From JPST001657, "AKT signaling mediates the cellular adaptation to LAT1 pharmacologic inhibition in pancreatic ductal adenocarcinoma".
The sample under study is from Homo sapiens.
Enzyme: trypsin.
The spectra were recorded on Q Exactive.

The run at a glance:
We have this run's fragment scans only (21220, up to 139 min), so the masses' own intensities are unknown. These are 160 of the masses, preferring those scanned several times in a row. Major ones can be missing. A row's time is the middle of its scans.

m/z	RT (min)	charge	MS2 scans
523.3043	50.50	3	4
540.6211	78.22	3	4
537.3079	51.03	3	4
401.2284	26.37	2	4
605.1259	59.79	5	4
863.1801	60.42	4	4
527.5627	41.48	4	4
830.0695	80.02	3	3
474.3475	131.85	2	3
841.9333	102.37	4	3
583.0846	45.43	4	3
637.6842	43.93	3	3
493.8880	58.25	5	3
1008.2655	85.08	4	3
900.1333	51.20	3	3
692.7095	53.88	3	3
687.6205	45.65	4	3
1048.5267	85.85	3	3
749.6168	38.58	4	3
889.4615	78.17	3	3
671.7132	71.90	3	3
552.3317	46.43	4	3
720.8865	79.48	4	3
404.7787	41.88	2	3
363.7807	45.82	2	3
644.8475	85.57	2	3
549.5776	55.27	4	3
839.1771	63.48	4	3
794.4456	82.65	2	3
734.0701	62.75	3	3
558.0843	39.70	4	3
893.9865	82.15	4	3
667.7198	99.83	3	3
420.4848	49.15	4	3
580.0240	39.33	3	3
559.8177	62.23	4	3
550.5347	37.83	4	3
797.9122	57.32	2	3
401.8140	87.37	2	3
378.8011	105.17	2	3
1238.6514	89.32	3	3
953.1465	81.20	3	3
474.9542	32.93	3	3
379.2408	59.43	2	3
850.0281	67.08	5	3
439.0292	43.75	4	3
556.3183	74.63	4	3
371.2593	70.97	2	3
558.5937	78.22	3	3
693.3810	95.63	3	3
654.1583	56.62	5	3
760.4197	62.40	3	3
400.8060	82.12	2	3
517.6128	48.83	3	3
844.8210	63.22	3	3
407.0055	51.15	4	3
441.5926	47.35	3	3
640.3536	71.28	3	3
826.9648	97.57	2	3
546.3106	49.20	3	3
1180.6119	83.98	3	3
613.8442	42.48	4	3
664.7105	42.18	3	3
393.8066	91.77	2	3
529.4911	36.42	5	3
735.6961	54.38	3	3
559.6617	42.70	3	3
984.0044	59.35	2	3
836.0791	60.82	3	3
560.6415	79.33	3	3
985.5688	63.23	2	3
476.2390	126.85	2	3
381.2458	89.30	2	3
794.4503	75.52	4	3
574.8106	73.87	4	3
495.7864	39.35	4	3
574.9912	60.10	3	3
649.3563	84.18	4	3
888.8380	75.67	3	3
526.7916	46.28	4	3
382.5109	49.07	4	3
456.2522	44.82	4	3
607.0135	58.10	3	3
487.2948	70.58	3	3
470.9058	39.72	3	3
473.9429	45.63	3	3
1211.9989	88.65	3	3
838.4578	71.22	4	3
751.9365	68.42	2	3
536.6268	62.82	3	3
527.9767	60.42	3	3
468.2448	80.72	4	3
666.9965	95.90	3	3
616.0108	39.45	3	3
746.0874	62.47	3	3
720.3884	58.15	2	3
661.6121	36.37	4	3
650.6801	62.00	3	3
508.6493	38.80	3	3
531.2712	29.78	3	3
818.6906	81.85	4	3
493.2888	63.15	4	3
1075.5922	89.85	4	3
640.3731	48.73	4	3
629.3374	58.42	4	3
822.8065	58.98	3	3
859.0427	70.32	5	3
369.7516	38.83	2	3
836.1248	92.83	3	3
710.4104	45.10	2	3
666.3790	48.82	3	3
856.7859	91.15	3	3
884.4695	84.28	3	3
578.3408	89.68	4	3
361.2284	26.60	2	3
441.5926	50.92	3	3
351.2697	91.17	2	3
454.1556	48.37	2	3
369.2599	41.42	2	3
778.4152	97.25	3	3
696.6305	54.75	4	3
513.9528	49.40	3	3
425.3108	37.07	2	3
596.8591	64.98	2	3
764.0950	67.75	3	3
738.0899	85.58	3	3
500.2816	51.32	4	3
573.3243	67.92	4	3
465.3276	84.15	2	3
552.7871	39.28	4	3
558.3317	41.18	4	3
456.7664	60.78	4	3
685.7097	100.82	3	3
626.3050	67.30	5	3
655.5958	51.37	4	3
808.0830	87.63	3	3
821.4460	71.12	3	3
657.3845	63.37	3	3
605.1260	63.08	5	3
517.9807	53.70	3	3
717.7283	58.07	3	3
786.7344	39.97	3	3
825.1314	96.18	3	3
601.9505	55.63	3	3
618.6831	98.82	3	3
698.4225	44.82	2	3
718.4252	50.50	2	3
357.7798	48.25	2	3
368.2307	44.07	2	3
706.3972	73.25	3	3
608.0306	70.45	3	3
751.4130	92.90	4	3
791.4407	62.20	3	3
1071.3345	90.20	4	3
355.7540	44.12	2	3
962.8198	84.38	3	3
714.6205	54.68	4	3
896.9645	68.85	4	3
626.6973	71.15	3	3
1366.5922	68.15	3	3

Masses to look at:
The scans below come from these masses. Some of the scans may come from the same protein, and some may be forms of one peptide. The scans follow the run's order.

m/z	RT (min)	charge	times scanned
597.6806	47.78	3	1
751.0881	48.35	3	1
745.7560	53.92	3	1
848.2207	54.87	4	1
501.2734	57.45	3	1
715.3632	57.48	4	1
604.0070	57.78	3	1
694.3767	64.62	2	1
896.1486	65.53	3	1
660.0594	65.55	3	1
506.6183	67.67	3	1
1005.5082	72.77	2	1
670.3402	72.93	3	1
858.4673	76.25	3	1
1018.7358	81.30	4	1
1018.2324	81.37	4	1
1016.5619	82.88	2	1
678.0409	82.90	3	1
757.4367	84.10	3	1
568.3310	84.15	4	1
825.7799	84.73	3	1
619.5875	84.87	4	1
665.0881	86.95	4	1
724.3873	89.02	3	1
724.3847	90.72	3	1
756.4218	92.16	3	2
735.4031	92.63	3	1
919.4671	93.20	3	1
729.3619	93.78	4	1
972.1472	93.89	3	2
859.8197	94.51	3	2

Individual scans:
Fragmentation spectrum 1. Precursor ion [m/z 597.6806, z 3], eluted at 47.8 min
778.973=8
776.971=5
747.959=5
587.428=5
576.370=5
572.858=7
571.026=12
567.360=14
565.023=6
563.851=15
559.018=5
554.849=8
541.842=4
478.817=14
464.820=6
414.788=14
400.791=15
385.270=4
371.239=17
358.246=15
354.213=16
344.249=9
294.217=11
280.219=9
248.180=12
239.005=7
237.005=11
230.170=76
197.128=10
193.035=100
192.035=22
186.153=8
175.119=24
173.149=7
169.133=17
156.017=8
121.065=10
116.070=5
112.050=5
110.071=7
Annotation: y1 = 175.119, y3 = 371.239, y5 = 567.360, b1 = 587.428, b1++ = 294.217, b2++ = 358.246, b3++ = 414.788, b4++ = 478.817, y3-NH3 = 354.213, b6-H3PO4++ = 563.851, parent-H3PO4+++ = 565.023, whole tag = 230.170
Top candidate: (tmt)-K(tmt)QIQTS(ph)PVPVR (0.90); or (tmt)-K(tmt)QIQT(ph)SPVPVR (0.10)
The fragments leave the site open.
From: Serine/threonine-protein kinase LATS2 (LATS2, Q9NRM7)

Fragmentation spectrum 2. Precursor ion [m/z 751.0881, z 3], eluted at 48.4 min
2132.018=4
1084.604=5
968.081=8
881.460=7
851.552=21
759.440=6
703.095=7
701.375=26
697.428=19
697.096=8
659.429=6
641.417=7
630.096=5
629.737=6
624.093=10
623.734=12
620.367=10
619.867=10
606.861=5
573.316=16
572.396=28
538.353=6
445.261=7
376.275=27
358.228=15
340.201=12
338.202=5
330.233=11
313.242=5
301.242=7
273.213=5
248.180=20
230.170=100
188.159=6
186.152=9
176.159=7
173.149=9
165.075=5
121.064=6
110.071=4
Annotation: y1 = 376.275, y3 = 572.396, b1 = 358.228, b2 = 445.261, b3 = 573.316, b4 = 701.375, y4-H3PO4 = 641.417, y6-H3PO4 = 851.552, b6-CH4SO = 881.460, a1 = 330.233, whole tag = 230.170
Top candidate: (tmt)-QSQQPM(ox)K(tmt)PIS(ph)PVK(tmt) (0.99)
From: TP53-binding protein 1 (TP53BP1, Q12888)

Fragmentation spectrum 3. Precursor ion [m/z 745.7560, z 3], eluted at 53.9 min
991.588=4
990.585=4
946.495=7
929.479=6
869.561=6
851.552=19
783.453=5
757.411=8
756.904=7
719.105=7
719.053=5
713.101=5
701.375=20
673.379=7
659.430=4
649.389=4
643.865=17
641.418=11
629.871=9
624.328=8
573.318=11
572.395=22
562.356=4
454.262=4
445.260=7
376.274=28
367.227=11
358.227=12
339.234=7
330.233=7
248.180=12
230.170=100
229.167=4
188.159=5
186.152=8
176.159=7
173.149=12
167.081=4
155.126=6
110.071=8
Compared with scan 2, the neutral mass is about 16.00 Da lighter. Recurring here: scan 2's b1, b2, b3, b4, y1 and y3.
Annotation: y1 = 376.274, y3 = 572.395, b1 = 358.227, b2 = 445.260, b3 = 573.318, b4 = 701.375, b7++ = 643.865, y4-H3PO4 = 641.418, y6-H3PO4 = 851.552, a1 = 330.233, a4 = 673.379, parent-H3PO4+++ = 713.101, whole tag = 230.170
Top candidate: (tmt)-QSQQPMK(tmt)PIS(ph)PVK(tmt) (0.99)
From: TP53-binding protein 1 (TP53BP1, Q12888)

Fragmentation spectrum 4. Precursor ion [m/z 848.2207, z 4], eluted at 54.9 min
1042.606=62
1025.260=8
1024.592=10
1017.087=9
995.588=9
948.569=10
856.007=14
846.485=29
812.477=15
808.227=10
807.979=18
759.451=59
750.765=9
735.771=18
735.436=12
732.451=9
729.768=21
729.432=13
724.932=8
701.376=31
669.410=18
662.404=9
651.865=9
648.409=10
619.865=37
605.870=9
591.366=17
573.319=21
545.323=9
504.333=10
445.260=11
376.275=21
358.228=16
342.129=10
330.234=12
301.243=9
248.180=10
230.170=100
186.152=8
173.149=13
Relative to scan 2, the neutral mass is about 1138.61 Da heavier. Shared peaks include scan 2's b1, b2, b3, b4 and y1.
Annotation: y1 = 376.275, y2 = 504.333, y3 = 591.366, y4 = 662.404, y5 = 759.451, y6 = 846.485, y8 = 1042.606, y12++ = 856.007, b1 = 358.228, b2 = 445.260, b3 = 573.319, b4 = 701.376, b7++ = 651.865, y8-H2O = 1024.592, y15-H3PO4++ = 995.588, a1 = 330.234, a3 = 545.323, PVK(tmt)D internal = 669.410, whole tag = 230.170
Top candidate: (tmt)-QSQQPM(ox)K(tmt)PIS(ph)PVK(tmt)DPVSPASQK(tmt) (0.99)
From: TP53-binding protein 1 (TP53BP1, Q12888)

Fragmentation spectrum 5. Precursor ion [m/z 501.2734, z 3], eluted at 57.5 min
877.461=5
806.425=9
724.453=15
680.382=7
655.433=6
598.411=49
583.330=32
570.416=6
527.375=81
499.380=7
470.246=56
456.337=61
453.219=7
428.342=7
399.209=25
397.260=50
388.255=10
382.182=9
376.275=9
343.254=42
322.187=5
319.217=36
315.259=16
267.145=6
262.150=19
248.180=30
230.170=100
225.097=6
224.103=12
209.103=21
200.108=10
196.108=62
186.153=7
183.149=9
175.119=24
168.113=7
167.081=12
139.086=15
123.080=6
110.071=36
Annotation: y1 = 175.119, y2 = 262.150, y3 = 399.209, y3++ = 200.108, y4 = 470.246, y5 = 583.330, y6 = 680.382, b1 = 343.254, b2 = 456.337, b3 = 527.375, b4 = 598.411, b5 = 655.433, y3-NH3 = 382.182, y4-NH3 = 453.219, y8-H3PO4 = 806.425, y9-H3PO4 = 877.461, b6-H3PO4 = 724.453, a1 = 315.259, a2 = 428.342, a3 = 499.380, a4 = 570.416, AH internal = 209.103, HS internal = 225.097, LAH internal = 322.187, Imm-H = 110.071, whole tag = 230.170
Top candidate: (tmt)-LLAAGS(ph)PLAHSR (0.99)
From: Palmitoyltransferase ZDHHC14 (ZDHHC14, Q8IZN3)

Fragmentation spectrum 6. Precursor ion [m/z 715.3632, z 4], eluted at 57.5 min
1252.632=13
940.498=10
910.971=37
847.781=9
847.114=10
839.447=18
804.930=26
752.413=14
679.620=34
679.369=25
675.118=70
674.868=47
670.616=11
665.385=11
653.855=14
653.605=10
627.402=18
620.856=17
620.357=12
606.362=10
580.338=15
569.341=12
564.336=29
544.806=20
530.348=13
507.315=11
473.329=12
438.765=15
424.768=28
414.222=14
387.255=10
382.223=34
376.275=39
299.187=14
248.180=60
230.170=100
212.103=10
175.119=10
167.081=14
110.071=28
Annotation: y1 = 376.275, y2 = 507.315, y3 = 564.336, y4 = 665.385, y5 = 752.413, y6 = 839.447, y7 = 940.498, y10 = 1252.632, y13++ = 804.930, y15++ = 910.971, b5-H3PO4++ = 414.222, whole tag = 230.170
Top candidate: (tmt)-M(ox)QRPS(ph)LPDLSRPNTTSSTGMK(tmt) (0.98)
From: WAS/WASL-interacting protein family member 2 (WIPF2, Q8TF74)

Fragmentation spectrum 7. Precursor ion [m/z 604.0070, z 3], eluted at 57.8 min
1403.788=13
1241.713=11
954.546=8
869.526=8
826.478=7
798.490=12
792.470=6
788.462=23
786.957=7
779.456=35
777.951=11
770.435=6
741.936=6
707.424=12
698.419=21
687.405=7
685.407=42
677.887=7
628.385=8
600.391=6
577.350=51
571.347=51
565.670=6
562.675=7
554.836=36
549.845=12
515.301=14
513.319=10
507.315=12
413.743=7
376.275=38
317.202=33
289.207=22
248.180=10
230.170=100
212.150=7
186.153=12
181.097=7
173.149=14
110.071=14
Annotation: y1 = 376.275, y2 = 507.315, b1 = 317.202, b3 = 515.301, b4 = 628.385, b5 = 685.407, b6 = 798.490, b7 = 869.526, b8++ = 513.319, y4-H3PO4 = 687.405, y11-H3PO4++ = 698.419, b9-H3PO4++ = 554.836, a1 = 289.207, a4 = 600.391, parent-H3PO4+++ = 571.347, whole tag = 230.170
Top candidate: (tmt)-SPTLGIART(ph)PMK(tmt) (0.99)
From: Cell division cycle-associated protein 3 (CDCA3, Q99618)

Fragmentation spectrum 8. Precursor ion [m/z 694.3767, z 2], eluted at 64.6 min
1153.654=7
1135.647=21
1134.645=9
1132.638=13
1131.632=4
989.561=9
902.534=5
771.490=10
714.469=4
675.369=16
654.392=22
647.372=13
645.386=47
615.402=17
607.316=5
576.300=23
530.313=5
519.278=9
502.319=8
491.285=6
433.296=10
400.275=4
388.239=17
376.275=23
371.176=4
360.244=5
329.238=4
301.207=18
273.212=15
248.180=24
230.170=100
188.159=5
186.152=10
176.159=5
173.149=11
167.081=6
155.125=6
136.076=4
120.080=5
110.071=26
Annotation: y1 = 376.275, y2 = 433.296, b1 = 301.207, b2 = 388.239, b3 = 519.278, b4 = 576.300, b5 = 675.369, y3-H3PO4 = 502.319, y4-H3PO4 = 615.402, y5-H3PO4 = 714.469, y6-H3PO4 = 771.490, y7-H3PO4 = 902.534, y8-H3PO4 = 989.561, a1 = 273.212, a2 = 360.244, a3 = 491.285, a5 = 647.372, parent-H3PO4++ = 645.386, whole tag = 230.170
Top candidate: (tmt)-ASMGVLS(ph)GK(tmt) (0.99)
From: TP53-binding protein 1 (TP53BP1, Q12888)

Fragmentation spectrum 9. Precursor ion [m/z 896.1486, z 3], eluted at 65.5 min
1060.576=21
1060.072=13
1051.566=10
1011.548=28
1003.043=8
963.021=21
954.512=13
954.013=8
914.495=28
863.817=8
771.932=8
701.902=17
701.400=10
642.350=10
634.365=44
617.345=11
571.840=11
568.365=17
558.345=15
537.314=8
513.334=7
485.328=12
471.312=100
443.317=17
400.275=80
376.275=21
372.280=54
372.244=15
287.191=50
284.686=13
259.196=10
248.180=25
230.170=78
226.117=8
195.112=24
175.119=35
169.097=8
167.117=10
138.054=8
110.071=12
Annotation: y1 = 175.119, y5 = 537.314, y6 = 634.365, y13++ = 701.400, b1 = 287.191, b2 = 400.275, b3 = 471.312, b4 = 568.365, y6-NH3 = 617.345, a1 = 259.196, a2 = 372.280, a3 = 443.317, PP-CO internal = 167.117, AP internal = 169.097, PP internal = 195.112, whole tag = 230.170
Top candidate: (tmt)-GLAPPPPTSAS(ph)PSLLSNRPPPPAR (0.45); or (tmt)-GLAPPPPTS(ph)ASPSLLSNRPPPPAR (0.25); or (tmt)-GLAPPPPT(ph)SASPSLLSNRPPPPAR (0.20); or something unlisted (0.10)
The fragments leave the site open.
From: WAS/WASL-interacting protein family member 2 (WIPF2, Q8TF74)

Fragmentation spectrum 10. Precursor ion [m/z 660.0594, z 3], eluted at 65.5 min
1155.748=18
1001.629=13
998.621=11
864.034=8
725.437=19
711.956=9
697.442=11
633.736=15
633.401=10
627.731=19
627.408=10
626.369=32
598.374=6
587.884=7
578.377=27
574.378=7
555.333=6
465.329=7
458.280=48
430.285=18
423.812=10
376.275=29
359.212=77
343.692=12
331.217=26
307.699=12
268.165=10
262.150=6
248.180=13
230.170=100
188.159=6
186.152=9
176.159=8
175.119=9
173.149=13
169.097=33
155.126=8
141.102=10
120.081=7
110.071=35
Annotation: y1 = 376.275, y3++ = 423.812, b1 = 359.212, b2 = 458.280, b3 = 555.333, b4 = 626.369, b5 = 725.437, y4-H3PO4++ = 465.329, y6-H3PO4 = 1155.748, y6-H3PO4++ = 578.377, y9-H3PO4++ = 711.956, a1 = 331.217, a2 = 430.285, a4 = 598.374, a5 = 697.442, PA-CO internal = 141.102, PA internal = 169.097, VPA internal = 268.165, whole tag = 230.170
Top candidate: (tmt)-EVPAVPET(ph)LK(tmt)K(tmt) (0.99)
From: Large ribosomal subunit protein uL30 (RPL7, P18124)

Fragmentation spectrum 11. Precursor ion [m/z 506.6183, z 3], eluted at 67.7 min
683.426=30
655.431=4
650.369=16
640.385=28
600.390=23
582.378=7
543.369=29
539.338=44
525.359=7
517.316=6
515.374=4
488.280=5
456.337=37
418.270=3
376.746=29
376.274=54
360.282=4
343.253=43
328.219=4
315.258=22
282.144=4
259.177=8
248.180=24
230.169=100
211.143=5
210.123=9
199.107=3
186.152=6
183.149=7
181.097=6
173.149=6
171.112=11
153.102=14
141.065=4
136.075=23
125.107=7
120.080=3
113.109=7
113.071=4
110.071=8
Annotation: y1 = 376.274, y2 = 539.338, y3 = 640.385, b1 = 343.253, b2 = 456.337, b3 = 543.369, b4 = 600.390, b3-H2O = 525.359, b4-H2O = 582.378, b5-H3PO4 = 683.426, a1 = 315.258, a3 = 515.374, PT-CO internal = 171.112, PT-H2O internal = 181.097, PT internal = 199.107, Imm-Y = 136.075, whole tag = 230.169
Top candidate: (tmt)-ILSGT(ph)PTYK(tmt) (0.99)
From: Zinc finger protein 597 (ZNF597, Q96LX8)

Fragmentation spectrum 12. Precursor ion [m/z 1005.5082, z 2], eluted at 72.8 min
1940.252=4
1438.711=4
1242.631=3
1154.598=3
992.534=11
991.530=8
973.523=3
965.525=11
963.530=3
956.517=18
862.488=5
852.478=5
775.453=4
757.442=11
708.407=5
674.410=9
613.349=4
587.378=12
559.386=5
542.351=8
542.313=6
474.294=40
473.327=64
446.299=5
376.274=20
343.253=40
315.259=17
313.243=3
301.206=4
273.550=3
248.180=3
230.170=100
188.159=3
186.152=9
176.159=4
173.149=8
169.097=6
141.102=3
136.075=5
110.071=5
Annotation: y1 = 376.274, y2 = 473.327, b1 = 343.253, b2 = 474.294, b3 = 587.378, b4 = 674.410, b5 = 775.453, b6 = 862.488, b7 = 991.530, b8 = 1154.598, y3-H3PO4 = 542.351, b5-H2O = 757.442, b7-H2O = 973.523, b11-H3PO4 = 1438.711, a1 = 315.259, a2 = 446.299, a3 = 559.386, a7 = 963.530, Imm-Y = 136.075, whole tag = 230.170, b7 isotope = 992.534
Top candidate: (tmt)-LMLSTSEYSQS(ph)PK(tmt) at M+1 (0.90); or (tmt)-LMLSTSEYS(ph)QSPK(tmt) at M+1 (0.05)
The fragments leave the site open.
From: TP53-binding protein 1 (TP53BP1, Q12888)

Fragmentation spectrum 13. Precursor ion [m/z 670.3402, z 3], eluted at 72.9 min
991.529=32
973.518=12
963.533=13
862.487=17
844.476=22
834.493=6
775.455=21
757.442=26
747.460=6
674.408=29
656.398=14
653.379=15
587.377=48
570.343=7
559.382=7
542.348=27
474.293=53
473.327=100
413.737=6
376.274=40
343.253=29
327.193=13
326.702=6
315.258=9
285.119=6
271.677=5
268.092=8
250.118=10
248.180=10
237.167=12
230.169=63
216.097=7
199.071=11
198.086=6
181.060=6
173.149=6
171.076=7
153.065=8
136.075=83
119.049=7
Annotation: y1 = 376.274, y2 = 473.327, y2++ = 237.167, b1 = 343.253, b2 = 474.293, b3 = 587.377, b4 = 674.408, b5 = 775.455, b6 = 862.487, b7 = 991.529, y3-H3PO4 = 542.348, y3-H3PO4++ = 271.677, b4-H2O = 656.398, b5-H2O = 757.442, b6-H2O = 844.476, b7-H2O = 973.518, a1 = 315.258, a3 = 559.382, a5 = 747.460, a6 = 834.493, a7 = 963.533, SQ-H2O internal = 198.086, SQ internal = 216.097, Imm-Y = 136.075, whole tag = 230.169
Top candidate: (tmt)-LMLSTSEYSQS(ph)PK(tmt) (0.98)
From: TP53-binding protein 1 (TP53BP1, Q12888)

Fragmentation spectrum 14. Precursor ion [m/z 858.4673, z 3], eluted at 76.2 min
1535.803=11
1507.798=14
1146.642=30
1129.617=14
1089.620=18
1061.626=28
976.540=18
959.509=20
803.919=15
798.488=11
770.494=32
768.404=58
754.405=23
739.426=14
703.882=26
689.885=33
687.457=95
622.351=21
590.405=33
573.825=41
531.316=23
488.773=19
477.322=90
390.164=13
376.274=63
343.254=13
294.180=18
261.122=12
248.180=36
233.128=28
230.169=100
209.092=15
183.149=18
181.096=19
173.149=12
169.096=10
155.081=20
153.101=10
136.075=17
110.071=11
Annotation: y1 = 376.274, y2 = 477.322, y3 = 590.405, y4 = 687.457, b1 = 343.254, b6 = 976.540, b6++ = 488.773, b7 = 1089.620, b8 = 1146.642, b8++ = 573.825, b9++ = 622.351, b10++ = 703.882, b11 = 1535.803, b11++ = 768.404, b12++ = 803.919, y5-H3PO4 = 770.494, b4-NH3 = 739.426, b6-NH3 = 959.509, b8-NH3 = 1129.617, a7 = 1061.626, a11 = 1507.798, GP internal = 155.081, PY-CO internal = 233.128, PY internal = 261.122, PYE internal = 390.164, Imm-Y = 136.075, whole tag = 230.169
Top candidate: (tmt)-LREQYGLGPYEAVT(ph)PLTK(tmt) (0.99)
From: TP53-binding protein 1 (TP53BP1, Q12888)

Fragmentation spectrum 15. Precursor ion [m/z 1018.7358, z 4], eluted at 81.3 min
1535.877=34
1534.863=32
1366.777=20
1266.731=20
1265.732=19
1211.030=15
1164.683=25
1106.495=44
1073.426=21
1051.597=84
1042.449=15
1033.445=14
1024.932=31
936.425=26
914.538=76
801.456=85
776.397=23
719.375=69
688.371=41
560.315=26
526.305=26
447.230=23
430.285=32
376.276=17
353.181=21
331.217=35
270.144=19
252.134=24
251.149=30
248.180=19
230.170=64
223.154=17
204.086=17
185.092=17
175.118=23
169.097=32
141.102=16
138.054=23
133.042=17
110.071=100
Annotation: y1 = 175.118, y4 = 447.230, y5 = 560.315, y6 = 688.371, y7 = 801.456, y8 = 914.538, y9 = 1051.597, y9++ = 526.305, y10 = 1164.683, y11 = 1265.732, y12 = 1366.777, y14 = 1534.863, b1 = 331.217, b2 = 430.285, b5 = 719.375, b6 = 776.397, b7 = 936.425, b9-H3PO4 = 1106.495, b18-H3PO4++ = 1033.445, b18-H2O++ = 1073.426, PA-CO internal = 141.102, PA internal = 169.097, PS internal = 185.092, LH-CO internal = 223.154, LH internal = 251.149, TPA-H2O internal = 252.134, TPA internal = 270.144, Imm-H = 110.071, Imm-C(cam) = 133.042, whole tag = 230.170, y11 isotope = 1266.731, y14 isotope = 1535.877
Top candidate: (tmt)-TVSSDGC(cam)ST(ph)PSREEGGC(cam)SLASTPATTLHLLQLSGQR at M+2 (0.35); or (tmt)-TVSSDGC(cam)STPSREEGGC(cam)SLAST(ph)PATTLHLLQLSGQR at M+2 (0.25); or (tmt)-TVSSDGC(cam)S(ph)TPSREEGGC(cam)SLASTPATTLHLLQLSGQR at M+2 (0.15); or (tmt)-TVSSDGC(cam)STPSREEGGC(cam)SLAS(ph)TPATTLHLLQLSGQR at M+2 (0.10); or something unlisted (0.15)
The fragments leave the site open.
From: TP53-binding protein 1 (TP53BP1, Q12888)

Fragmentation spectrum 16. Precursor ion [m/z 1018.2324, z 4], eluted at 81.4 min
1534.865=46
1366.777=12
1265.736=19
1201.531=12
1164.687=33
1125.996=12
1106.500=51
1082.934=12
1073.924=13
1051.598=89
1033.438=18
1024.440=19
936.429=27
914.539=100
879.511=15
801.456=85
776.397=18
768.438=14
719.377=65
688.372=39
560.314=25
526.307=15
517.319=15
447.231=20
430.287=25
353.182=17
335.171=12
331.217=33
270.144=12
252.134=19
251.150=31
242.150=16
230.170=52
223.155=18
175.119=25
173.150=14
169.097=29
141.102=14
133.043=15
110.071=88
Annotation: y1 = 175.119, y4 = 447.231, y5 = 560.314, y6 = 688.372, y7 = 801.456, y8 = 914.539, y9 = 1051.598, y9++ = 526.307, y10 = 1164.687, y11 = 1265.736, y12 = 1366.777, y14 = 1534.865, b1 = 331.217, b2 = 430.287, b3 = 517.319, b5 = 719.377, b6 = 776.397, b7 = 936.429, b9-H3PO4 = 1106.500, b18-H3PO4++ = 1033.438, b18-NH3++ = 1073.924, PA-CO internal = 141.102, PA internal = 169.097, LH-CO internal = 223.155, LQ internal = 242.150, LH internal = 251.150, TPA-H2O internal = 252.134, TPA internal = 270.144, Imm-H = 110.071, Imm-C(cam) = 133.043, whole tag = 230.170
Top candidate: (tmt)-TVSSDGC(cam)ST(ph)PSREEGGC(cam)SLASTPATTLHLLQLSGQR (0.50); or (tmt)-TVSSDGC(cam)S(ph)TPSREEGGC(cam)SLASTPATTLHLLQLSGQR (0.20); or (tmt)-TVSSDGC(cam)STPSREEGGC(cam)S(ph)LASTPATTLHLLQLSGQR (0.10); or (tmt)-TVSSDGC(cam)STPSREEGGC(cam)SLAST(ph)PATTLHLLQLSGQR (0.05)
The fragments leave the site open.
From: TP53-binding protein 1 (TP53BP1, Q12888)

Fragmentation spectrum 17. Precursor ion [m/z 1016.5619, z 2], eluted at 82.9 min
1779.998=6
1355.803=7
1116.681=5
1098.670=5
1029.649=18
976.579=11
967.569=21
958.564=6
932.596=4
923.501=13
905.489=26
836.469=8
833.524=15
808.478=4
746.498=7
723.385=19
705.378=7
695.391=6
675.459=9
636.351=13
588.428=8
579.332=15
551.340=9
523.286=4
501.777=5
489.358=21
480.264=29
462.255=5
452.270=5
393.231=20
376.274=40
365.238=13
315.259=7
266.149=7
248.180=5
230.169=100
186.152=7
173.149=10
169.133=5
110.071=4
Annotation: y1 = 376.274, y2 = 489.358, y3 = 588.428, y4 = 675.459, y5 = 746.498, y6 = 833.524, y7 = 932.596, y8 = 1029.649, b1 = 393.231, b2 = 480.264, b3 = 579.332, b4 = 636.351, b5 = 723.385, b6 = 836.469, y9-H3PO4 = 1098.670, y12-H3PO4 = 1355.803, b2-H2O = 462.255, b5-H2O = 705.378, b7-H3PO4 = 905.489, a1 = 365.238, a2 = 452.270, a3 = 551.340, a5 = 695.391, a6 = 808.478, parent-H3PO4++ = 967.569, whole tag = 230.169
Top candidate: (tmt)-YSVGSLS(ph)PVSASVLK(tmt) (0.99)
From: Protein DBF4 homolog A (DBF4, Q9UBU7)

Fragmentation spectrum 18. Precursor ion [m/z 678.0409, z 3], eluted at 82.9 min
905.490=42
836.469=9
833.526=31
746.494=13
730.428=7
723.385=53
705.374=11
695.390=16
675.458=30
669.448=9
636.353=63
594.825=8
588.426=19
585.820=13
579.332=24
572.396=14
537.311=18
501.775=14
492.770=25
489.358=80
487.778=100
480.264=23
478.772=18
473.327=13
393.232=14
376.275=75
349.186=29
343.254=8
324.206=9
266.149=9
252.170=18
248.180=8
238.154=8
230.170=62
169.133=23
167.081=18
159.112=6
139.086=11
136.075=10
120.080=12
Same neutral mass as scan 17, at another charge and at about the same time. Recurring here: that scan's b5, b6, y1, y2, y3, y4, y5 and y6.
Annotation: y1 = 376.275, y2 = 489.358, y3 = 588.426, y4 = 675.458, y5 = 746.494, y6 = 833.526, b1 = 393.232, b2 = 480.264, b3 = 579.332, b4 = 636.353, b5 = 723.385, b6 = 836.469, b5-H2O = 705.374, b7-H3PO4 = 905.490, a5 = 695.390, Imm-Y = 136.075, whole tag = 230.170
Top candidate: (tmt)-YSVGSLS(ph)PVSASVLK(tmt) (0.99)
From: Protein DBF4 homolog A (DBF4, Q9UBU7)

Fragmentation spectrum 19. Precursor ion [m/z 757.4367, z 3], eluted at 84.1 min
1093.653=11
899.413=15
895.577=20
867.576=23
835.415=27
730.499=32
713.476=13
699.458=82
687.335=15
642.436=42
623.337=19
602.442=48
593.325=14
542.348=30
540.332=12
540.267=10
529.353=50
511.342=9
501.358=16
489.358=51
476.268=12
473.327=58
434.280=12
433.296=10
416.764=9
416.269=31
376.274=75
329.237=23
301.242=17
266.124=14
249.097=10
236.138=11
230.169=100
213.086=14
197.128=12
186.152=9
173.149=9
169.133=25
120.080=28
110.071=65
Annotation: y1 = 376.274, y2 = 489.358, y3 = 602.442, y4 = 730.499, y5++ = 434.280, y7 = 1093.653, b1 = 329.237, b2 = 416.269, b3 = 529.353, b4 = 642.436, b5 = 699.458, b7 = 895.577, y4-NH3 = 713.476, b3-H2O = 511.342, a1 = 301.242, a3 = 501.358, PV-CO internal = 169.133, PV internal = 197.128, HQ internal = 266.124, Imm-H = 110.071, whole tag = 230.169
Top candidate: (tmt)-VSLLGPVTT(ph)PEHQLLK(tmt) (0.75); or (tmt)-VSLLGPVT(ph)TPEHQLLK(tmt) (0.25)
The fragments leave the site open.
From: Rac GTPase-activating protein 1 (RACGAP1, Q9H0H5)

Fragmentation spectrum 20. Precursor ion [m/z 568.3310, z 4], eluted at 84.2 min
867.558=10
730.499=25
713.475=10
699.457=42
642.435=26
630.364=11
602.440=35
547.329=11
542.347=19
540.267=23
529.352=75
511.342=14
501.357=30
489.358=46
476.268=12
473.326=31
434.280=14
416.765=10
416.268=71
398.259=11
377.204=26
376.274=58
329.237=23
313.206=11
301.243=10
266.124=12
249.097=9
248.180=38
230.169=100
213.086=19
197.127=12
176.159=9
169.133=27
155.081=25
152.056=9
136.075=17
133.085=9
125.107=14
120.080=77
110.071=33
Annotation: y1 = 376.274, y2 = 489.358, y3 = 602.440, y4 = 730.499, y5 = 867.558, y5++ = 434.280, y7++ = 547.329, b1 = 329.237, b2 = 416.268, b3 = 529.352, b4 = 642.435, b5 = 699.457, y4-NH3 = 713.475, b2-H2O = 398.259, b3-H2O = 511.342, a1 = 301.243, a3 = 501.357, GP internal = 155.081, PV-CO internal = 169.133, PV internal = 197.127, HQ internal = 266.124, Imm-H = 110.071, whole tag = 230.169
Top candidate: (tmt)-VSLLGPVTT(ph)PEHQLLK(tmt) (0.75); or (tmt)-VSLLGPVT(ph)TPEHQLLK(tmt) (0.25)
The fragments leave the site open.
From: Rac GTPase-activating protein 1 (RACGAP1, Q9H0H5)

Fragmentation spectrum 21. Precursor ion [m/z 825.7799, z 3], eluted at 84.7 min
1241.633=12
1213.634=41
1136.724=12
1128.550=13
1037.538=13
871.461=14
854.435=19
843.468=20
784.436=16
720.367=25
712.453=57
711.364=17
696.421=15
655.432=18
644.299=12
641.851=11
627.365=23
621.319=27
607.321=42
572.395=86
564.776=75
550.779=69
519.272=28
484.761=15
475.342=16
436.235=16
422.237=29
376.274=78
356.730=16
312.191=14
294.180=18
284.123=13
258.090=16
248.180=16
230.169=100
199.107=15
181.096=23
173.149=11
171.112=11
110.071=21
Annotation: y1 = 376.274, y2 = 475.342, y3 = 572.395, b5 = 871.461, b5++ = 436.235, b6++ = 484.761, b7 = 1128.550, b7++ = 564.776, b8 = 1241.633, b8++ = 621.319, b10++ = 720.367, y4-H3PO4 = 655.432, y5-H3PO4 = 712.453, y5-H3PO4++ = 356.730, y9-H3PO4 = 1136.724, b3-NH3 = 644.299, b5-NH3 = 854.435, b10-H2O++ = 711.364, a5 = 843.468, a8 = 1213.634, IG internal = 171.112, PT-H2O internal = 181.096, PT internal = 199.107, C(cam)P internal = 258.090, IPT-H2O internal = 294.180, IPT internal = 312.191, whole tag = 230.169
Top candidate: (tmt)-DRC(cam)PLPC(cam)IPTLIGT(ph)PVK(tmt) (0.99)
From: Rac GTPase-activating protein 1 (RACGAP1, Q9H0H5)

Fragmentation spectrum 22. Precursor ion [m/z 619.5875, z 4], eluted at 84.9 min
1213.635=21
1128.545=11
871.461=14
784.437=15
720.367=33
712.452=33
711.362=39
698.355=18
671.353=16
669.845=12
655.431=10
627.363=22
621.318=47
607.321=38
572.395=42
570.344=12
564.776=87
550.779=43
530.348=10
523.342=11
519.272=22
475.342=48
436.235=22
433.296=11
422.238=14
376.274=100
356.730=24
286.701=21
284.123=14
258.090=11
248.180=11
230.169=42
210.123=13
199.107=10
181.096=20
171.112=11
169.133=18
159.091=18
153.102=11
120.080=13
Same neutral mass as scan 21, at another charge and at about the same time. The peaks in common include scan 21's b5++, b7, b7++, b8++, b10++, y1, y2 and y3.
Annotation: y1 = 376.274, y2 = 475.342, y3 = 572.395, y3++ = 286.701, b5 = 871.461, b5++ = 436.235, b7 = 1128.545, b7++ = 564.776, b8++ = 621.318, b9++ = 669.845, b10++ = 720.367, y4-H3PO4 = 655.431, y5-H3PO4 = 712.452, y5-H3PO4++ = 356.730, b10-H2O++ = 711.362, IG internal = 171.112, PT-H2O internal = 181.096, PT internal = 199.107, C(cam)P internal = 258.090, whole tag = 230.169
Top candidate: (tmt)-DRC(cam)PLPC(cam)IPTLIGT(ph)PVK(tmt) (0.99)
From: Rac GTPase-activating protein 1 (RACGAP1, Q9H0H5)

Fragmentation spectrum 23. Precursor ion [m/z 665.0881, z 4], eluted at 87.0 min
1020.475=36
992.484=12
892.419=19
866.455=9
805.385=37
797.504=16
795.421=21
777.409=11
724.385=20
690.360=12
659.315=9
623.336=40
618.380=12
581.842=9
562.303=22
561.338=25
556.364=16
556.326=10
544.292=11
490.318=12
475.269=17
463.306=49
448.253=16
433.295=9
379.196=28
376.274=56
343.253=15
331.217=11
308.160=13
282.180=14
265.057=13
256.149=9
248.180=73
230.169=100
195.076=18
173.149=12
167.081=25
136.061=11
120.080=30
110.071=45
Annotation: y1 = 376.274, y2 = 463.306, y3 = 623.336, y4 = 724.385, y5 = 795.421, y6 = 866.455, b1 = 331.217, b3 = 475.269, b4 = 562.303, b5 = 690.360, b6 = 805.385, b7 = 892.419, b8 = 1020.475, y5-H2O = 777.409, b4-H2O = 544.292, a8 = 992.484, PS(ph) internal = 265.057, PLA internal = 282.180, PS(ph)PLAL internal = 659.315, whole tag = 230.169
Top candidate: (tmt)-TSGSQDSQPS(ph)PLALLAATC(cam)SK(tmt) (0.99)
From: Transcription factor Sp4 (SP4, Q02446)

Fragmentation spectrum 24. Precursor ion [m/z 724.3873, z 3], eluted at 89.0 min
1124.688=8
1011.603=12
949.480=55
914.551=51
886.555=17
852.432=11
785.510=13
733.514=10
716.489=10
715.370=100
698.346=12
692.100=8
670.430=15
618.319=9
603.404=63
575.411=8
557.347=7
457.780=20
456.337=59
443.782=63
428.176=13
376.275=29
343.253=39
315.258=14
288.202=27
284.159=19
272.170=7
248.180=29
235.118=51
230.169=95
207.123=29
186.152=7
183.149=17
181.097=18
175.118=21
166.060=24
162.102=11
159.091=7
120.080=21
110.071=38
Annotation: y1 = 175.118, y2 = 288.202, y5 = 618.319, y6 = 715.370, y7 = 852.432, y8 = 949.480, b1 = 343.253, b2 = 456.337, b3 = 603.404, b4 = 716.489, y6-NH3 = 698.346, b5-H3PO4 = 785.510, b6-H3PO4 = 914.551, b7-H3PO4 = 1011.603, b8-H3PO4 = 1124.688, a1 = 315.258, a3 = 575.411, PH-CO internal = 207.123, PH internal = 235.118, PSNE internal = 428.176, Imm-H = 110.071, Imm-F = 120.080, whole tag = 230.169
Top candidate: (tmt)-LLFIS(ph)EPIPHPSNELR (0.99)
From: Protein DBF4 homolog A (DBF4, Q9UBU7)

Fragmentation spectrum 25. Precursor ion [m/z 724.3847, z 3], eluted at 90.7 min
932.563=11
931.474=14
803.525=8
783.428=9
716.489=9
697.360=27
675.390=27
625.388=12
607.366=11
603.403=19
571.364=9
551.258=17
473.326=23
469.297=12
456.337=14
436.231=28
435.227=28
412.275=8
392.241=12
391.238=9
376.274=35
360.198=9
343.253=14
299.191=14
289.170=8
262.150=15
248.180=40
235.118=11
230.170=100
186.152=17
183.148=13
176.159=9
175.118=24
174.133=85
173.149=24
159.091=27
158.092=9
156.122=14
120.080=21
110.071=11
Same precursor as scan 24, but 2 min later. A modification may sit on another residue here, which would move the fragments between the two sites. Recurring here: that scan's b1, b2, b3, b4 and y1.
Annotation: y1 = 175.118, b1 = 343.253, b2 = 456.337, b3 = 603.403, b4 = 716.489, b5 = 803.525, b6 = 932.563, y1-NH3 = 158.092, y6-H3PO4 = 697.360, y8-H3PO4 = 931.474, Imm-H = 110.071, Imm-F = 120.080, whole tag = 230.170
Top candidate: (tmt)-LLFISEPIPHPS(ph)NELR (0.99)
From: Protein DBF4 homolog A (DBF4, Q9UBU7)

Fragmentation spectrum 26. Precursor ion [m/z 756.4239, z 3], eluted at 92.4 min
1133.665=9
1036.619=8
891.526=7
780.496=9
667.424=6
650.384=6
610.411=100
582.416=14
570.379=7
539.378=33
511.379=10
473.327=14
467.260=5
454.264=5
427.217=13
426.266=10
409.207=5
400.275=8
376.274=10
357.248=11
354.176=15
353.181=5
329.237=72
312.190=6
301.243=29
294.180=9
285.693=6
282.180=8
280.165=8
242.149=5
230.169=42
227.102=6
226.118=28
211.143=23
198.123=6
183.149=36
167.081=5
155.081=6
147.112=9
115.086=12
Annotation: y1 = 376.274, y2 = 473.327, y3 = 570.379, y3++ = 285.693, b1 = 329.237, a1 = 301.243, whole tag = 230.169
Top candidate: (tmt)-VLGQYLRDTAALS(ph)PPK(tmt) (0.20); or (tmt)-VLGQY(ph)LRDTAALSPPK(tmt) (0.15); or something unlisted (0.65)
The fragments leave the site open.
From: Thrombopoietin receptor (MPL, P40238), if the peptide is right

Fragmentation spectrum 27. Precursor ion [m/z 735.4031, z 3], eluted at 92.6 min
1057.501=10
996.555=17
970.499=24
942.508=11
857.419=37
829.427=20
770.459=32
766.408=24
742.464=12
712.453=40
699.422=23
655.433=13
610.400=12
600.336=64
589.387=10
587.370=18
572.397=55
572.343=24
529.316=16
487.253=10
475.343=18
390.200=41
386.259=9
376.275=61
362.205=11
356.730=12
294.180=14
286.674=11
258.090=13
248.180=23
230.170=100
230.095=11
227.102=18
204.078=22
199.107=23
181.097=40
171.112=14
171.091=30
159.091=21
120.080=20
Compared with scan 21, the neutral mass is about 271.13 Da lighter. The peaks in common include that scan's y1, y2 and y3. Moved by the same mass: that scan's b5 to 600.336 (b3 here), b7 to 857.419 (b5 here), b8 to 970.499 (b6 here).
Annotation: y1 = 376.275, y2 = 475.343, y3 = 572.397, b1 = 390.200, b2 = 487.253, b3 = 600.336, b5 = 857.419, b6 = 970.499, y4-H3PO4 = 655.433, y5-H3PO4 = 712.453, y5-H3PO4++ = 356.730, a1 = 362.205, a3 = 572.343, a5 = 829.427, a6 = 942.508, IG internal = 171.112, PT-H2O internal = 181.097, PT internal = 199.107, PC(cam)-CO internal = 230.095, PC(cam) internal = 258.090, whole tag = 230.170
Top candidate: (tmt)-C(cam)PLPC(cam)IPTLIGT(ph)PVK(tmt) (0.99)
From: Rac GTPase-activating protein 1 (RACGAP1, Q9H0H5)

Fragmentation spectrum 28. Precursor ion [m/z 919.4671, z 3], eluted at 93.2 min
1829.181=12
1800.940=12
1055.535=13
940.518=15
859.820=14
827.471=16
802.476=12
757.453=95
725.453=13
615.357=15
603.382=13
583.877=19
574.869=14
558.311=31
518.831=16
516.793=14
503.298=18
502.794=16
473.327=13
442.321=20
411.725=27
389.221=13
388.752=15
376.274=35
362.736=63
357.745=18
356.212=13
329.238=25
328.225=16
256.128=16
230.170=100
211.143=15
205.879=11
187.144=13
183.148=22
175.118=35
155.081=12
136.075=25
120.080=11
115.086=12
Annotation: y1 = 175.118, y5 = 603.382, y7 = 757.453, b1 = 329.238, b2 = 442.321, b4++ = 328.225, b5++ = 411.725, b7++ = 516.793, y9-H3PO4 = 940.518, b5-H3PO4++ = 362.736, b8-H2O++ = 558.311, b9-H3PO4++ = 574.869, PG internal = 155.081, PL-CO internal = 183.148, PL internal = 211.143, PGT internal = 256.128, whole tag = 230.170
Top candidate: (tmt)-VLGRS(ph)PLTILQDDNS(ph)PGTLTLR at M+1 (0.95)
From: Cell division cycle-associated protein 3 (CDCA3, Q99618)

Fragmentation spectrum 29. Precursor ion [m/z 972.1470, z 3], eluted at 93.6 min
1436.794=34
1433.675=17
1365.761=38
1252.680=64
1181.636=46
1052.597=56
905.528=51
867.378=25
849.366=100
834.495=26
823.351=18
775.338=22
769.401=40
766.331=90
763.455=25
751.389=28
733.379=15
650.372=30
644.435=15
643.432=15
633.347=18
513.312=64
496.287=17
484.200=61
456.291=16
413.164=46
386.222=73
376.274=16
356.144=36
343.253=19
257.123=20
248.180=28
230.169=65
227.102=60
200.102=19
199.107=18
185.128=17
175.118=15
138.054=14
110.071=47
Annotation: y1 = 175.118, y4 = 456.291, y5 = 513.312, y6 = 650.372, y7 = 763.455, y8 = 834.495, y9 = 905.528, y10 = 1052.597, y11 = 1181.636, y12 = 1252.680, y13 = 1365.761, y14 = 1436.794, b2 = 484.200, b5 = 766.331, b6 = 867.378, y5-NH3 = 496.287, y6-NH3 = 633.347, b2-H3PO4 = 386.222, b6-H3PO4 = 769.401, b6-H2O = 849.366, AL internal = 185.128, TP internal = 199.107, AQ internal = 200.102, PE internal = 227.102, GAQ internal = 257.123, PEE internal = 356.144, PEEG internal = 413.164, Imm-H = 110.071, whole tag = 230.169
Top candidate: (tmt)-SS(ph)PGQTPEEGAQALAEFAALHGPALR (0.85); or (tmt)-S(ph)SPGQTPEEGAQALAEFAALHGPALR (0.10)
The fragments leave the site open.
From: Tubulin--tyrosine ligase-like protein 12 (TTLL12, Q14166)

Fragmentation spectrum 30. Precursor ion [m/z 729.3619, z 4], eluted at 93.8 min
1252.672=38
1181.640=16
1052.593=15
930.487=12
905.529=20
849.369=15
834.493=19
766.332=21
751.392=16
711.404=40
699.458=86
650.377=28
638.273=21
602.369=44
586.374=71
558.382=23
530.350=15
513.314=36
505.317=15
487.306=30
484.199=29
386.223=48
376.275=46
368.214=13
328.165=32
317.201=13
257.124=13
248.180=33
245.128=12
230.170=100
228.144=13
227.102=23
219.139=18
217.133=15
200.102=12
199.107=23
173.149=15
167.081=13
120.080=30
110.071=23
The same neutral mass as scan 29, at another charge and at about the same time. The peaks in common include scan 29's b5, y5, y6, y8, y9, y10, y11 and y12.
Annotation: y5 = 513.314, y6 = 650.377, y8 = 834.493, y9 = 905.529, y10 = 1052.593, y11 = 1181.640, y12 = 1252.672, b1 = 317.201, b2 = 484.199, b4 = 638.273, b5 = 766.332, b2-H3PO4 = 386.223, b6-H2O = 849.369, GAQ internal = 257.124, Imm-H = 110.071, Imm-F = 120.080, whole tag = 230.170
Top candidate: (tmt)-SS(ph)PGQTPEEGAQALAEFAALHGPALR (0.90)
From: Tubulin--tyrosine ligase-like protein 12 (TTLL12, Q14166)

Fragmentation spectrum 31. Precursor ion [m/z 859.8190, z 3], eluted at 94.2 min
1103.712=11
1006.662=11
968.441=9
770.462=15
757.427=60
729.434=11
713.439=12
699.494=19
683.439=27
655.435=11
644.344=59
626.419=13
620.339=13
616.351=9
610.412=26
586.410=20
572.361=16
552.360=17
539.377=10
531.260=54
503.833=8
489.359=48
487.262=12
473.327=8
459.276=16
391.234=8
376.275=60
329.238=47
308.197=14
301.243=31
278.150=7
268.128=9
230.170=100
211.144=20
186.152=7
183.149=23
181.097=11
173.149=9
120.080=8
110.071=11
Annotation: y1 = 376.275, y2 = 489.359, y3 = 626.419, y4 = 683.439, y7 = 1006.662, y7++ = 503.833, y8 = 1103.712, y8++ = 552.360, b3 = 531.260, b4 = 644.344, b5 = 757.427, a4 = 616.351, a5 = 729.434, IP-CO internal = 183.149, IP internal = 211.144, IPP internal = 308.197, Imm-H = 110.071, whole tag = 230.170
Top candidate: (tmt)-EGDIIPPLTGAT(ph)PPLIGHLK(tmt) (0.65); or (tmt)-EGDIIPPLT(ph)GATPPLIGHLK(tmt) (0.25)
The fragments leave the site open.
From: TP53-binding protein 1 (TP53BP1, Q12888)

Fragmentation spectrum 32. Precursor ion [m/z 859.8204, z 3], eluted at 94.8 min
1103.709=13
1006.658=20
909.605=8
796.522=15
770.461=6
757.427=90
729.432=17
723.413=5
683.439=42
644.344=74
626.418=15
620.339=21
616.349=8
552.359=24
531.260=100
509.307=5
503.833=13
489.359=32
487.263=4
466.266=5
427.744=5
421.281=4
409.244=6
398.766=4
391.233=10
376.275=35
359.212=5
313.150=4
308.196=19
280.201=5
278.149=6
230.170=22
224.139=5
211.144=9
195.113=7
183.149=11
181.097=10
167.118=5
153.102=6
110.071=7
Annotation: y1 = 376.275, y2 = 489.359, y3 = 626.418, y4 = 683.439, y5 = 796.522, y5++ = 398.766, y6 = 909.605, y7 = 1006.658, y7++ = 503.833, y8 = 1103.709, y8++ = 552.359, b1 = 359.212, b3 = 531.260, b4 = 644.344, b5 = 757.427, a4 = 616.349, a5 = 729.432, PP-CO internal = 167.118, IP-CO internal = 183.149, PP internal = 195.113, IP internal = 211.144, IPP internal = 308.196, PPLT internal = 409.244, IIPP internal = 421.281, PPLTG internal = 466.266, Imm-H = 110.071, whole tag = 230.170
Top candidate: (tmt)-EGDIIPPLTGAT(ph)PPLIGHLK(tmt) (0.75); or (tmt)-EGDIIPPLT(ph)GATPPLIGHLK(tmt) (0.20)
The fragments leave the site open.
From: TP53-binding protein 1 (TP53BP1, Q12888)

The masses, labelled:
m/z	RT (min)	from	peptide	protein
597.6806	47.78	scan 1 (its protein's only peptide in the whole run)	(tmt)-K(tmt)QIQTS(ph)PVPVR (site uncertain)	LATS2 (rests on one peptide)
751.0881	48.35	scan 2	(tmt)-QSQQPM(ox)K(tmt)PIS(ph)PVK(tmt)	TP53BP1
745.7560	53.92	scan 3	(tmt)-QSQQPMK(tmt)PIS(ph)PVK(tmt)	TP53BP1
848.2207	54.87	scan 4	(tmt)-QSQQPM(ox)K(tmt)PIS(ph)PVK(tmt)DPVSPASQK(tmt)	TP53BP1
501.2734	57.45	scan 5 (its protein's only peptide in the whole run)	(tmt)-LLAAGS(ph)PLAHSR	ZDHHC14 (rests on one peptide)
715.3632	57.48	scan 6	(tmt)-M(ox)QRPS(ph)LPDLSRPNTTSSTGMK(tmt)	WIPF2
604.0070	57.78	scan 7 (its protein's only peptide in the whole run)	(tmt)-SPTLGIART(ph)PMK(tmt)	CDCA3 (rests on one peptide)
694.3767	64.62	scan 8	(tmt)-ASMGVLS(ph)GK(tmt)	TP53BP1
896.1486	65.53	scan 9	(tmt)-GLAPPPPTSAS(ph)PSLLSNRPPPPAR (site uncertain)	WIPF2
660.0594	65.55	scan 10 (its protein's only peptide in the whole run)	(tmt)-EVPAVPET(ph)LK(tmt)K(tmt)	RPL7 (rests on one peptide)
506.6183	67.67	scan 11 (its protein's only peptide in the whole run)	(tmt)-ILSGT(ph)PTYK(tmt)	ZNF597 (rests on one peptide)
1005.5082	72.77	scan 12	(tmt)-LMLSTSEYSQS(ph)PK(tmt) at M+1 (site uncertain)	TP53BP1
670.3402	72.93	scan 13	(tmt)-LMLSTSEYSQS(ph)PK(tmt)	TP53BP1
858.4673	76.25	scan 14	(tmt)-LREQYGLGPYEAVT(ph)PLTK(tmt)	TP53BP1
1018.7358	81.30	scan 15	(tmt)-TVSSDGC(cam)ST(ph)PSREEGGC(cam)SLASTPATTLHLLQLSGQR at M+2 (site uncertain)	TP53BP1
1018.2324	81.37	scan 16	(tmt)-TVSSDGC(cam)ST(ph)PSREEGGC(cam)SLASTPATTLHLLQLSGQR (site uncertain)	TP53BP1
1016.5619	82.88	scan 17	(tmt)-YSVGSLS(ph)PVSASVLK(tmt)	DBF4
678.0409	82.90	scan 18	(tmt)-YSVGSLS(ph)PVSASVLK(tmt)	DBF4
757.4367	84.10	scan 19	(tmt)-VSLLGPVTT(ph)PEHQLLK(tmt) (site uncertain)	RACGAP1
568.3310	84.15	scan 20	(tmt)-VSLLGPVTT(ph)PEHQLLK(tmt) (site uncertain)	RACGAP1
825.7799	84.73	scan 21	(tmt)-DRC(cam)PLPC(cam)IPTLIGT(ph)PVK(tmt)	RACGAP1
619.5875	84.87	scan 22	(tmt)-DRC(cam)PLPC(cam)IPTLIGT(ph)PVK(tmt)	RACGAP1
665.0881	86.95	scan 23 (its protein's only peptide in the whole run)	(tmt)-TSGSQDSQPS(ph)PLALLAATC(cam)SK(tmt)	SP4 (rests on one peptide)
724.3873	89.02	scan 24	(tmt)-LLFIS(ph)EPIPHPSNELR	DBF4
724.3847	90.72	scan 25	(tmt)-LLFISEPIPHPS(ph)NELR	DBF4
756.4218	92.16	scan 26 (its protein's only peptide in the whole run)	(tmt)-VLGQYLRDTAALS(ph)PPK(tmt) (only a guess)	MPL, if the peptide is right (rests on one peptide)
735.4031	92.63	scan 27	(tmt)-C(cam)PLPC(cam)IPTLIGT(ph)PVK(tmt)	RACGAP1
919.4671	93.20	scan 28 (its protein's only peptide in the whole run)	(tmt)-VLGRS(ph)PLTILQDDNS(ph)PGTLTLR at M+1	CDCA3 (rests on one peptide)
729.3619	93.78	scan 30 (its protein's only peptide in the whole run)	(tmt)-SS(ph)PGQTPEEGAQALAEFAALHGPALR	TTLL12 (rests on one peptide)
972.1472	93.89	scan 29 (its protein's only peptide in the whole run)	(tmt)-SS(ph)PGQTPEEGAQALAEFAALHGPALR (site uncertain)	TTLL12 (rests on one peptide)
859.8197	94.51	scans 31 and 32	(tmt)-EGDIIPPLTGAT(ph)PPLIGHLK(tmt) (site uncertain)	TP53BP1

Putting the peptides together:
- Scans 2, 3, 4, 8, 12, 13, 14, 15, 16, 31 and 32: 7 peptides of TP53-binding protein 1 (TP53BP1, Q12888). These scans cover residues 313-348, 515-527, 911-930, 1085-1106, 1596-1613 and 1659-1667 of its 1972 residues.
- Scans 6 and 9: 2 peptides of WAS/WASL-interacting protein family member 2 (WIPF2, Q8TF74). These scans cover residues 151-171 and 293-316 of its 440 residues.
- Scans 7 and 28: 2 peptides of Cell division cycle-associated protein 3 (CDCA3, Q99618). These scans cover residues 68-79 and 195-216 of its 268 residues.
- Scans 17, 18, 24 and 25: 2 peptides of Protein DBF4 homolog A (DBF4, Q9UBU7). These scans cover residues 353-367 and 409-424 of its 674 residues.
- Scans 19, 20, 21, 22 and 27: 3 peptides of Rac GTPase-activating protein 1 (RACGAP1, Q9H0H5). These scans cover residues 329-345 and 572-587 of its 632 residues.